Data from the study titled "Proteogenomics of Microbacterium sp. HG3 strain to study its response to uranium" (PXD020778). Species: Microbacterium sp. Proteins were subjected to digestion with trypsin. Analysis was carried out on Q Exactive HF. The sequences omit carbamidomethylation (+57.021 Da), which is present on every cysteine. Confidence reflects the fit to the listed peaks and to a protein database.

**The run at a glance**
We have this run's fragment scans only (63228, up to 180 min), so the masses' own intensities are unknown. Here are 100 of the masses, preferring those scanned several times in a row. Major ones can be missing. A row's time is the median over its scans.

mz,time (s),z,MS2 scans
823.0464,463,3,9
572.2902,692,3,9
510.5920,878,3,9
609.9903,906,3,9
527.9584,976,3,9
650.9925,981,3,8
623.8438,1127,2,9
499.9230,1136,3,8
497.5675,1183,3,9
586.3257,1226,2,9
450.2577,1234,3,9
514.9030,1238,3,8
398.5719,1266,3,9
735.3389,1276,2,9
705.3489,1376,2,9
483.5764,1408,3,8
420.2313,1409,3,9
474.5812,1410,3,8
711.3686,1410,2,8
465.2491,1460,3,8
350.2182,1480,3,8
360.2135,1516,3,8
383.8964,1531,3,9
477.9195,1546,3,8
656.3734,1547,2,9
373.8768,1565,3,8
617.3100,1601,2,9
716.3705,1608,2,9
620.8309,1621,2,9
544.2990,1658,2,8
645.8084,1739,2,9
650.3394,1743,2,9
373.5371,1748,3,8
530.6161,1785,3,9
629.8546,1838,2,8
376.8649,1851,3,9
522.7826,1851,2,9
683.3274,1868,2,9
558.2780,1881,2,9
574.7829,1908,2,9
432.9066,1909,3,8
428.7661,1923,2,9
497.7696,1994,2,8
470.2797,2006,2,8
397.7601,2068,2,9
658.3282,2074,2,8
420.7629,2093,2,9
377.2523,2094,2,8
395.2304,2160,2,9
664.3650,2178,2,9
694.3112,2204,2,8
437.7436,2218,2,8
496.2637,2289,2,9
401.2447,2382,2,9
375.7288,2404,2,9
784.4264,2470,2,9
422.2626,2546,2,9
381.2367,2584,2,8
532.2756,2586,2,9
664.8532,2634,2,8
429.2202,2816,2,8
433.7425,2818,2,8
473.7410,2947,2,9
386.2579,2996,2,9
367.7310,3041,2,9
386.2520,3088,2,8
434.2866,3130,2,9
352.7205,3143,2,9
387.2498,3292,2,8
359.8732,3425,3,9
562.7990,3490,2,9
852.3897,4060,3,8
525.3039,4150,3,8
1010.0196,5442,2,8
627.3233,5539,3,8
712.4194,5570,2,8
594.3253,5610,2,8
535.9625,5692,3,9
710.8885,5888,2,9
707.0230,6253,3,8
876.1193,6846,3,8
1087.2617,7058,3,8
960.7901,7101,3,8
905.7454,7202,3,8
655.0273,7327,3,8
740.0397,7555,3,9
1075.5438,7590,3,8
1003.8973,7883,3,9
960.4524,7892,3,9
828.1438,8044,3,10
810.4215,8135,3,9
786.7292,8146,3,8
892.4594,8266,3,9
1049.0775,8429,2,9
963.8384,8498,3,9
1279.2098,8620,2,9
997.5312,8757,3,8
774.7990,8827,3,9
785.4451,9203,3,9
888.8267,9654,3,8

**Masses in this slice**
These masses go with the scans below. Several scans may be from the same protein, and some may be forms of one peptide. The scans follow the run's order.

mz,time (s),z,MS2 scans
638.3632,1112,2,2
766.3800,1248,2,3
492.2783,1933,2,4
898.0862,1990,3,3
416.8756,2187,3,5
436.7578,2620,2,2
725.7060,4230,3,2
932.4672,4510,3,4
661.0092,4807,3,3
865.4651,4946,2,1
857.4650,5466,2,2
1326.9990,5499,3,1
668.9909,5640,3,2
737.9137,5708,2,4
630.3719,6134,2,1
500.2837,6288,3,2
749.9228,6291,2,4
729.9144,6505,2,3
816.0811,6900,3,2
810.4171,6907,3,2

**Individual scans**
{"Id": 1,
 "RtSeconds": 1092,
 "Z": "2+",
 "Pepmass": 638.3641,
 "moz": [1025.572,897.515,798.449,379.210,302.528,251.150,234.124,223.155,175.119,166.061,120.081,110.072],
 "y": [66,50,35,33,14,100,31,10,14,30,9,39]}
Match: LHQVSGVVPSPR
ID confidence: 0.90
Runners-up: nothing close
Peak identities: 175.12 = y1; 798.45 = y8; 897.52 = y9; 1025.57 = y10; 251.15 = b2; 379.21 = b3; 223.16 = a2; 110.07 = H immonium

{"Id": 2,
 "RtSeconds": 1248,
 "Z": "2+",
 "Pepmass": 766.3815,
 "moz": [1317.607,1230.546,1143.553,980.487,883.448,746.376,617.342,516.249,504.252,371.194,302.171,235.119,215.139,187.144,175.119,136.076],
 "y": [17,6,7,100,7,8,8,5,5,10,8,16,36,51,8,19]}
Match: TLSSYPHELSGGQR
ID confidence: 0.99
Runners-up: nothing close
Peak identities: 175.12 = y1; 504.25 = y5; 617.34 = y6; 746.38 = y7; 883.45 = y8; 980.49 = y9; 1143.55 = y10; 1317.61 = y12; 215.14 = b2; 302.17 = b3; 371.19 = b4-18; 187.14 = a2; 235.12 = PH internal; 136.08 = Y immonium

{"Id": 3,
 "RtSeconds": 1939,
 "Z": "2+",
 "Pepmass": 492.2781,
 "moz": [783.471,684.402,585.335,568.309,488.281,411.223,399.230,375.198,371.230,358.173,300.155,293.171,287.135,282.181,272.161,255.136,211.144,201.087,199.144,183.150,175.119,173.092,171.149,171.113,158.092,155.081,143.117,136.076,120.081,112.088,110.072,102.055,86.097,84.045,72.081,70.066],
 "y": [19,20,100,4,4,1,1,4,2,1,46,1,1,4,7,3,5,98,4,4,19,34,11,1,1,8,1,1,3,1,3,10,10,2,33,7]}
Match: AEVVPLAER
ID confidence: 0.99
Runners-up: nothing close
Peak identities: 175.12 = y1; 375.20 = y3; 488.28 = y4; 585.34 = y5; 293.17 = y5^2; 684.40 = y6; 783.47 = y7; 201.09 = b2; 300.16 = b3; 158.09 = y1-17; 287.14 = y2-17; 358.17 = y3-17; 568.31 = y5-17; 173.09 = a2; 272.16 = a3; 171.15 = VV-28 internal; 183.15 = PL-28 internal; 199.14 = VV internal; 211.14 = PL internal; 282.18 = PLA internal; 411.22 = PLAE internal; 70.07 = P immonium; 72.08 = V immonium; 84.05 = E-18 immonium; 86.10 = L/I immonium; 102.06 = E immonium; 112.09 = R-17 immonium

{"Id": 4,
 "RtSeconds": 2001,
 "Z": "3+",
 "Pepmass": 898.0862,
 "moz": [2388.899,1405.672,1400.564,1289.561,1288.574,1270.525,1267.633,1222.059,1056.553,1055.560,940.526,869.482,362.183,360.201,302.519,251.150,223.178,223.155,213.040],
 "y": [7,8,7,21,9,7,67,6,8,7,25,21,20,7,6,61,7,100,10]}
Match: HIEGTEHYYSAHPDDAPVEAIGAGR
ID confidence: 0.90
Runners-up: nothing close
Peak identities: 360.20 = y4; 869.48 = y9; 940.53 = y10; 1055.56 = y11; 1267.63 = y13; 251.15 = b2; 1288.57 = b11; 362.18 = b3-18; 1222.06 = b23-18^2; 223.16 = a2

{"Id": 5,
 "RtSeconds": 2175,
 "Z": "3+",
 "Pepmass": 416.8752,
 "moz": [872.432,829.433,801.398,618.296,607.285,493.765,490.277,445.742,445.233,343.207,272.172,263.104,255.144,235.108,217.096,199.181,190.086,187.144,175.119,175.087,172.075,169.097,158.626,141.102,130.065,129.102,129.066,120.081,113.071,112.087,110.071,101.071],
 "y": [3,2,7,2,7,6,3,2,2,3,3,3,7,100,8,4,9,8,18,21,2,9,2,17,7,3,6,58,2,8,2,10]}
Match: DFPAGDRFAPR
ID confidence: 0.99
Runners-up: nothing close
Peak identities: 175.12 = y1; 272.17 = y2; 343.21 = y3; 490.28 = y4; 445.23 = y8^2; 493.77 = y9^2; 263.10 = b2; 255.14 = y2-17; 801.40 = y7-17; 872.43 = y8-17; 235.11 = a2; 101.07 = AG-28 internal; 129.07 = AG internal; 141.10 = PA-28 internal; 169.10 = PA internal; 112.09 = R-17 immonium; 120.08 = F immonium

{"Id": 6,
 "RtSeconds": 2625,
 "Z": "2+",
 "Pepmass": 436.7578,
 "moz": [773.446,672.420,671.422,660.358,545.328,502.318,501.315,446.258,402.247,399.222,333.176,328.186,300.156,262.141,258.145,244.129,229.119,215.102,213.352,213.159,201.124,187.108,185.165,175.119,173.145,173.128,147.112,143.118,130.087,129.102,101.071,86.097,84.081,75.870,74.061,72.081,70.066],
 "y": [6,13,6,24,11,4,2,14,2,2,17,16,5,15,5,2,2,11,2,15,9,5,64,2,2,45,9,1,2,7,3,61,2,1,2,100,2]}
Match: VLDVLADK
ID confidence: 0.99
Runners-up: nothing close
Peak identities: 147.11 = y1; 262.14 = y2; 333.18 = y3; 446.26 = y4; 545.33 = y5; 660.36 = y6; 773.45 = y7; 213.16 = b2; 328.19 = b3; 129.10 = y1-18; 130.09 = y1-17; 244.13 = y2-18; 185.17 = a2; 187.11 = DV-28 internal; 215.10 = DV internal; 229.12 = LD internal; 300.16 = LAD internal; 399.22 = DVLA internal; 72.08 = V immonium; 84.08 = K-17 immonium; 86.10 = L/I immonium
Probable co-eluting peptide: TVGIVGLGR, charge 2, m/z 436.27; its peaks: 175.12 = y1; 201.12 = b2; 258.15 = b3; 402.25 = y4; 501.32 = y5; 671.42 = y7

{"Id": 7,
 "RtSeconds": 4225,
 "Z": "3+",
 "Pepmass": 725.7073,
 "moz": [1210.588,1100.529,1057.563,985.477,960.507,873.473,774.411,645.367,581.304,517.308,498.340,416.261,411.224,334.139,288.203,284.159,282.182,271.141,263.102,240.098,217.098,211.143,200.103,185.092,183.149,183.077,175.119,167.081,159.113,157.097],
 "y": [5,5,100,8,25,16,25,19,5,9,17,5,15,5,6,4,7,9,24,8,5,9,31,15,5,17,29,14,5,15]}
Match: FDAPLAETSSVPSVEQTQLR
ID confidence: 0.90
Runners-up: nothing close
Peak identities: 175.12 = y1; 288.20 = y2; 416.26 = y3; 517.31 = y4; 645.37 = y5; 774.41 = y6; 873.47 = y7; 960.51 = y8; 1057.56 = y9; 263.10 = b2; 334.14 = b3; 1100.53 = b11-18; 157.10 = PS-28 internal; 167.08 = PS-18 internal; 183.15 = PL-28 internal; 185.09 = PS internal; 211.14 = PL internal; 282.18 = APL internal; 284.16 = SVP internal; 411.22 = PLAE internal

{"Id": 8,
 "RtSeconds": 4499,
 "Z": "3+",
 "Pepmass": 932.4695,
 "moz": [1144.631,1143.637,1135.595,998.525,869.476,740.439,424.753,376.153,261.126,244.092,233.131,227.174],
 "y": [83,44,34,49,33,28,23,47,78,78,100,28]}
Match: M(+15.99)LDAGADKPLAFLNDAHEENPALGLR at M+1
ID confidence: 0.60
Runners-up: something else - 0.40
Peak identities: 740.44 = y7; 869.48 = y8; 998.53 = y9; 261.13 = b2; 376.15 = b3; 233.13 = a2; 244.09 = EN internal

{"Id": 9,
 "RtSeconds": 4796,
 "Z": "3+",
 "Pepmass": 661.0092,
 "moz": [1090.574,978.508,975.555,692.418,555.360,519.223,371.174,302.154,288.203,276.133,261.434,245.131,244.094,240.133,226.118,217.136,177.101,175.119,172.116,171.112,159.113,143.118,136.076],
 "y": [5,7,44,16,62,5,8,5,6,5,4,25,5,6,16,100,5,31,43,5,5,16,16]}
Match: MLGSVAGFQDPWHPAVLR
ID confidence: 0.90
Runners-up: nothing close
Peak identities: 175.12 = y1; 288.20 = y2; 555.36 = y5; 692.42 = y6; 975.56 = y8; 1090.57 = y9; 245.13 = b2; 302.15 = b3; 371.17 = b4-18; 217.14 = a2; 143.12 = LG-28 internal; 171.11 = LG internal; 244.09 = QD internal; 276.13 = FQ internal

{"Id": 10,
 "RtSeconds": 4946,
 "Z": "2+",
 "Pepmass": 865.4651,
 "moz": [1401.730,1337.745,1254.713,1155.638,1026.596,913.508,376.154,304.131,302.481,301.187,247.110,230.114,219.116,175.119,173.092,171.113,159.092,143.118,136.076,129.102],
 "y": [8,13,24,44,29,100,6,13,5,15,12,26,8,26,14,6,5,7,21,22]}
Match: TAGVM(+15.99)VEIPASALLADR
ID confidence: 0.99
Runners-up: nothing close
Peak identities: 175.12 = y1; 913.51 = y9; 1026.60 = y10; 1155.64 = y11; 1254.71 = y12; 1401.73 = y13; 173.09 = b2; 230.11 = b3; 1337.75 = y13-64; 219.12 = VM(+15.99)-28 internal; 247.11 = VM(+15.99) internal; 304.13 = GVM(+15.99) internal; 376.15 = M(+15.99)VE internal

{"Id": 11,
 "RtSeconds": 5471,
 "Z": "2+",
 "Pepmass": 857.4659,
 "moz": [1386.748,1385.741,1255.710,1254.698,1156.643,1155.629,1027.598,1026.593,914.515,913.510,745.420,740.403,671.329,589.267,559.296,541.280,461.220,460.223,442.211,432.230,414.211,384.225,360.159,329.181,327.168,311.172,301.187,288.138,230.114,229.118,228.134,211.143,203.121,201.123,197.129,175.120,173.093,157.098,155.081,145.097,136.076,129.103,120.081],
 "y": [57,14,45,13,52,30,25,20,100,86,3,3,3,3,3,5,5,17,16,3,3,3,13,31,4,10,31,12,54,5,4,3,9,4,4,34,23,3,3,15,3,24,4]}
Compared with scan 10, this peptide measures about 16.00 Da lighter. Shared peaks include that scan's b2, b3, y1, y9, y10, y11 and y12. Moved by the same mass: that scan's y13 to 1385.74.
Match: TAGVMVEIPASALLADR
ID confidence: 0.99
Runners-up: nothing close
Peak identities: 175.12 = y1; 745.42 = y7; 913.51 = y9; 1026.59 = y10; 1155.63 = y11; 1254.70 = y12; 1385.74 = y13; 173.09 = b2; 230.11 = b3; 329.18 = b4; 460.22 = b5; 559.30 = b6; 155.08 = b2-18; 311.17 = b4-18; 442.21 = b5-18; 541.28 = b6-18; 145.10 = a2; 301.19 = a4; 432.23 = a5; 129.10 = GV-28 internal; 157.10 = GV internal; 201.12 = VE-28 internal; 211.14 = IP internal; 228.13 = AGV internal; 229.12 = VE internal; 288.14 = GVM internal; 327.17 = PASA internal; 360.16 = MVE internal; 914.52 = y9 13C; 1027.60 = y10 13C

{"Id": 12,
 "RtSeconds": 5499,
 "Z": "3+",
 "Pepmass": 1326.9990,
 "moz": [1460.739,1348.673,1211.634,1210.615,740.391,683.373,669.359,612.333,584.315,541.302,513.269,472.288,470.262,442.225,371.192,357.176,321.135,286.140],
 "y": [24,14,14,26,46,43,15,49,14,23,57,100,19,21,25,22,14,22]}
Match: VADALAAAGLVETPSFPFTTEAQNDLHGSASGEHLPSIR at M+2
ID confidence: 0.85
Runners-up: something else - 0.15
Peak identities: 472.29 = y4; 1210.62 = y12; 1460.74 = y14; 286.14 = b3; 357.18 = b4; 470.26 = b5; 541.30 = b6; 612.33 = b7; 683.37 = b8; 740.39 = b9; 371.19 = ADAL internal

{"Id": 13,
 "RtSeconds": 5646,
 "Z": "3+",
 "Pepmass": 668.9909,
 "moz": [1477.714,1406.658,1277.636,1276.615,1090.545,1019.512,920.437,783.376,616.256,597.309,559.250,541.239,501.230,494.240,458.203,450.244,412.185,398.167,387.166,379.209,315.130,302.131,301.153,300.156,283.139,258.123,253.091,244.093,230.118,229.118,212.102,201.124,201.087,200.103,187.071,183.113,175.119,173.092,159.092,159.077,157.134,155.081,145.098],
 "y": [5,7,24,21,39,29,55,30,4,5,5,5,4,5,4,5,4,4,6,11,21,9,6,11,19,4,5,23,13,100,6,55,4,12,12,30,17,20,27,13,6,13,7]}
Match: IDAGATAEWAVHDAFAGFR
ID confidence: 0.75
Runners-up: LDAGATAEWAVHDAFAGFR - 0.25
I/L variants: identical fragment masses.
Peak identities for the leading candidate: 175.12 = y1; 379.21 = y3; 450.24 = y4; 597.31 = y5; 783.38 = y7; 920.44 = y8; 1019.51 = y9; 1090.55 = y10; 1276.62 = y11; 229.12 = b2; 300.16 = b3; 201.12 = a2; 145.10 = AT-28 internal; 155.08 = AT-18 internal; 159.08 = DA-28 internal; 173.09 = AT internal; 187.07 = DA internal; 200.10 = AGA internal; 201.09 = AE internal; 244.09 = DAG internal; 253.09 = HD internal; 258.12 = WA internal; 301.15 = AGAT internal; 315.13 = DAGA internal; 387.17 = AEW internal; 458.20 = AEWA internal; 159.09 = W immonium

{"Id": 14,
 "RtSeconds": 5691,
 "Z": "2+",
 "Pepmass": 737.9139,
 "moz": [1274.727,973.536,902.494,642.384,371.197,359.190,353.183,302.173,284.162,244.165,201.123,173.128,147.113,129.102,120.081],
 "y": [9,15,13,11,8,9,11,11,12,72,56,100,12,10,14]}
Match: SITSLAIM(+15.99)GLLDPK
ID confidence: 0.99
Runners-up: nothing close
Peak identities: 147.11 = y1; 244.17 = y2; 359.19 = y3; 642.38 = y6; 902.49 = y8; 973.54 = y9; 1274.73 = y12; 201.12 = b2; 302.17 = b3; 129.10 = y1-18; 284.16 = b3-18; 371.20 = b4-18; 173.13 = a2

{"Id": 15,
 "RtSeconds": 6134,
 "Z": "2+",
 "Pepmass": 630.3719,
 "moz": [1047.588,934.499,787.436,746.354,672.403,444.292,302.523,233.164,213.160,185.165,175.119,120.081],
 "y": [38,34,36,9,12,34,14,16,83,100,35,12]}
Match: IVLFDLDGVIR
ID confidence: 0.99
Runners-up: nothing close
Peak identities: 175.12 = y1; 444.29 = y4; 672.40 = y6; 787.44 = y7; 934.50 = y8; 1047.59 = y9; 213.16 = b2; 185.17 = a2; 120.08 = F immonium

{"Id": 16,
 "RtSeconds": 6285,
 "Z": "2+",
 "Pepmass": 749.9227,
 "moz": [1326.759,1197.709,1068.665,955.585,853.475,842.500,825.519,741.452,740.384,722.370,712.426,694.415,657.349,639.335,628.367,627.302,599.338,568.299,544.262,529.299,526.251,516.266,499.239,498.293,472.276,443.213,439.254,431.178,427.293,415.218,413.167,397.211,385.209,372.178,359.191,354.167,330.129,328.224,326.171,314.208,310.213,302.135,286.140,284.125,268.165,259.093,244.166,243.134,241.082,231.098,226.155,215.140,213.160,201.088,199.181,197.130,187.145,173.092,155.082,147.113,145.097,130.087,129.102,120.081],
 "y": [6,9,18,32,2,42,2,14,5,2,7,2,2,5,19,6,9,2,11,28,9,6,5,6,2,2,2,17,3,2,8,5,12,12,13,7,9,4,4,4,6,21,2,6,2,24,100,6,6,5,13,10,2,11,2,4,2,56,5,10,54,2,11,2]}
Match: TAEELLTLVGLDPK
ID confidence: 0.99
Runners-up: nothing close
Peak identities: 147.11 = y1; 244.17 = y2; 359.19 = y3; 472.28 = y4; 529.30 = y5; 628.37 = y6; 741.45 = y7; 842.50 = y8; 955.59 = y9; 1068.67 = y10; 1197.71 = y11; 1326.76 = y12; 173.09 = b2; 302.14 = b3; 431.18 = b4; 544.26 = b5; 657.35 = b6; 129.10 = y1-18; 130.09 = y1-17; 226.16 = y2-18; 155.08 = b2-18; 284.13 = b3-18; 413.17 = b4-18; 526.25 = b5-18; 639.34 = b6-18; 740.38 = b7-18; 853.48 = b8-18; 145.10 = a2; 516.27 = a5; 187.15 = LT-28 internal; 197.13 = LT-18 internal; 201.09 = AE internal; 213.16 = LV internal; 215.14 = LT internal; 231.10 = EE-28 internal; 241.08 = EE-18 internal; 243.13 = EL internal; 259.09 = EE internal; 286.14 = GLD internal; 310.21 = LLT-18 internal; 314.21 = TLV internal; 326.17 = LDP internal; 328.22 = LLT internal; 330.13 = AEE internal; 354.17 = EEL-18 internal; 372.18 = EEL internal; 385.21 = VGLD internal; 427.29 = LTLV internal; 443.21 = AEEL internal

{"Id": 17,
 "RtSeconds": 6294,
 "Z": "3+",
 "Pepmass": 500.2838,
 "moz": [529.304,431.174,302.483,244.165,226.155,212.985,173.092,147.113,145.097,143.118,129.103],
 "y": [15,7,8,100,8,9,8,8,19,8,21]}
The same neutral mass as scan 16, at another charge and at about the same time. Shared peaks include that scan's b2, b4, y1, y2 and y5.
Match: TAEELLTLVGLDPK
ID confidence: 0.90
Runners-up: nothing close
Peak identities: 147.11 = y1; 244.17 = y2; 529.30 = y5; 173.09 = b2; 431.17 = b4; 129.10 = y1-18; 226.16 = y2-18; 145.10 = a2

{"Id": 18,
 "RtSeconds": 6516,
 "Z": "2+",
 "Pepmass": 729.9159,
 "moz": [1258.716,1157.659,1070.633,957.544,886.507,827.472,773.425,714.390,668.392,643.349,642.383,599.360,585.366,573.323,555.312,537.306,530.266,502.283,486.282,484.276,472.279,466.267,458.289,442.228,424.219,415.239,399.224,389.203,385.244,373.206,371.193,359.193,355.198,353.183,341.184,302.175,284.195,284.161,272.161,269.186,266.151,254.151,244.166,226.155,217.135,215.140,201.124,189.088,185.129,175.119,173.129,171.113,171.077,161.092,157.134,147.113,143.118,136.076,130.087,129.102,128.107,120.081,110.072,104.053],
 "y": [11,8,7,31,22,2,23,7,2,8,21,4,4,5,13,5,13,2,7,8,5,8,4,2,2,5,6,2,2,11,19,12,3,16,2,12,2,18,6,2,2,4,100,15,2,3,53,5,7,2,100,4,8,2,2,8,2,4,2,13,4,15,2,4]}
Compared with scan 14, the neutral mass is about 16.00 Da lighter. The peaks in common include that scan's b2, b3, y1, y2, y3 and y6. Shifted by that mass: scan 14's y8 to 886.51, y9 to 957.54, y12 to 1258.72.
Match: SITSLAIMGLLDPK
ID confidence: 0.99
Runners-up: nothing close
Peak identities: 147.11 = y1; 244.17 = y2; 359.19 = y3; 472.28 = y4; 585.37 = y5; 642.38 = y6; 773.43 = y7; 886.51 = y8; 957.54 = y9; 1070.63 = y10; 1157.66 = y11; 1258.72 = y12; 201.12 = b2; 302.18 = b3; 389.20 = b4; 502.28 = b5; 573.32 = b6; 129.10 = y1-18; 130.09 = y1-17; 226.16 = y2-18; 341.18 = y3-18; 284.16 = b3-18; 371.19 = b4-18; 484.28 = b5-18; 555.31 = b6-18; 668.39 = b7-18; 173.13 = a2; 143.12 = GL-28 internal; 157.13 = LA-28 internal; 161.09 = TS-28 internal; 171.08 = TS-18 internal; 171.11 = GL internal; 185.13 = LA internal; 189.09 = TS internal; 215.14 = IT internal; 254.15 = SLA-18 internal; 272.16 = SLA internal; 284.20 = GLL internal; 373.21 = TSLA internal; 385.24 = SLAI internal; 399.22 = GLLD internal; 415.24 = IMGL internal; 104.05 = M immonium

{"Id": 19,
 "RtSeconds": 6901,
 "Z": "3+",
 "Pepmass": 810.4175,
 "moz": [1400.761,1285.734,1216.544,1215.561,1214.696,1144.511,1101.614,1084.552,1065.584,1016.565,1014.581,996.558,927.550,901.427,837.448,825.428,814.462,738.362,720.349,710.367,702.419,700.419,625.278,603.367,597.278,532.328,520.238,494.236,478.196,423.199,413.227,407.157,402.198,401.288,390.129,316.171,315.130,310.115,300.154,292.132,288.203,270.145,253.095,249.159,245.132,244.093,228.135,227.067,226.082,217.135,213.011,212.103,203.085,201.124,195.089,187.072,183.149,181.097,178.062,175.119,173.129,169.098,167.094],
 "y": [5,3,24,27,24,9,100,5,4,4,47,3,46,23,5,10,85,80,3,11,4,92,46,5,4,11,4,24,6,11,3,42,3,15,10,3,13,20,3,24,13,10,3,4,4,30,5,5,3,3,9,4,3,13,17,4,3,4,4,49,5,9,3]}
Match: GHDIAMIYQDALSSLNPAMLIR
ID confidence: 0.99
Runners-up: nothing close
Peak identities: 175.12 = y1; 288.20 = y2; 401.29 = y3; 532.33 = y4; 603.37 = y5; 700.42 = y6; 814.46 = y7; 927.55 = y8; 1014.58 = y9; 1101.61 = y10; 1214.70 = y11; 1285.73 = y12; 1400.76 = y13; 195.09 = b2; 310.12 = b3; 423.20 = b4; 212.10 = b4^2; 494.24 = b5; 625.28 = b6; 738.36 = b7; 901.43 = b8; 1144.51 = b10; 720.35 = b7-18; 167.09 = a2; 710.37 = a7; 169.10 = PA internal; 173.13 = LS-28 internal; 187.07 = DA internal; 201.12 = LS internal; 203.09 = AM internal; 217.14 = MI-28 internal; 228.14 = LN internal; 244.09 = QD internal; 245.13 = MI internal; 253.10 = HD internal; 292.13 = YQ internal; 300.15 = DIA internal; 315.13 = QDA internal; 316.17 = IAM internal; 402.20 = SSLN internal; 407.16 = YQD internal; 478.20 = YQDA internal; 520.24 = IYQD internal

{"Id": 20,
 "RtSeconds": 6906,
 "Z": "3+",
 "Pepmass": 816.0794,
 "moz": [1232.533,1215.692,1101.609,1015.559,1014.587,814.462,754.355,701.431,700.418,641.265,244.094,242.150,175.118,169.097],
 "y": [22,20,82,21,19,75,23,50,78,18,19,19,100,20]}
Match: GHDIAM(+15.99)IYQDALSSLNPAMLIR at M+1
ID confidence: 0.50
Runners-up: GHDIAM(+15.99)IYQ(+0.98)DALSSLNPAMLIR - 0.40
The 1 Da shift has two readings: isotope or deamidation.
Peak identities for the leading candidate: 175.12 = y1; 700.42 = y6; 814.46 = y7; 1101.61 = y10; 641.27 = b6; 754.36 = b7; 169.10 = PA internal; 244.09 = QD internal

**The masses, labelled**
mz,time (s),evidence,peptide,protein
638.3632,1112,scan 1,LHQVSGVVPSPR,ABC transporter (A0A4Y4B0V5)
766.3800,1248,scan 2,TLSSYPHELSGGQR,ABC transporter (A0A4Y4B0V5)
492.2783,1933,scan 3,AEVVPLAER,ABC transporter (A0A4Y4B0V5)
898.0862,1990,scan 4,HIEGTEHYYSAHPDDAPVEAIGAGR,ABC transporter (A0A4Y4B0V5)
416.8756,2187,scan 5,DFPAGDRFAPR,ABC transporter (A0A4Y4B0V5)
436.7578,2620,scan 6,VLDVLADK,-
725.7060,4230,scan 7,FDAPLAETSSVPSVEQTQLR,-
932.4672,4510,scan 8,M(+15.99)LDAGADKPLAFLNDAHEENPALGLR at M+1 (uncertain),"ptsP, if the peptide is right"
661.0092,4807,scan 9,MLGSVAGFQDPWHPAVLR,ptsP
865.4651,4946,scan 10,TAGVM(+15.99)VEIPASALLADR,ptsP
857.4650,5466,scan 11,TAGVMVEIPASALLADR,ptsP
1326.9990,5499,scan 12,VADALAAAGLVETPSFPFTTEAQNDLHGSASGEHLPSIR at M+2,-
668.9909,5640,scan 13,IDAGATAEWAVHDAFAGFR (I or L uncertain),ptsP
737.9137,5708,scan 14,SITSLAIM(+15.99)GLLDPK,ABC transporter (A0A4Y4B0V5)
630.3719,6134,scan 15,IVLFDLDGVIR,-
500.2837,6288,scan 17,TAEELLTLVGLDPK,ABC transporter (A0A4Y4B0V5)
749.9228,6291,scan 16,TAEELLTLVGLDPK,ABC transporter (A0A4Y4B0V5)
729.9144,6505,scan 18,SITSLAIMGLLDPK,ABC transporter (A0A4Y4B0V5)
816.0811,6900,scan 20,GHDIAM(+15.99)IYQDALSSLNPAMLIR at M+1 (uncertain),ABC transporter (A0A4Y4B0V5)
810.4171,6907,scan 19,GHDIAMIYQDALSSLNPAMLIR,ABC transporter (A0A4Y4B0V5)

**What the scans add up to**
- Scans 1, 2, 3, 4, 5, 14, 16, 17, 18, 19 and 20: 8 peptides of ABC transporter (MLI01_02760, A0A4Y4B0V5, Microbacterium maritypicum). These scans cover residues 335-343, 410-423, 450-471, 485-498, 500-513, 621-643 and 659-683 of its 683 residues.
- Scans 9, 10, 11 and 13: 3 peptides of Phosphoenolpyruvate-protein phosphotransferase (ptsP, A0AAD3X1U0, Microbacterium maritypicum). These scans cover residues 90-108, 405-421 and 446-463 of its 561 residues. Scan 8 may belong here too.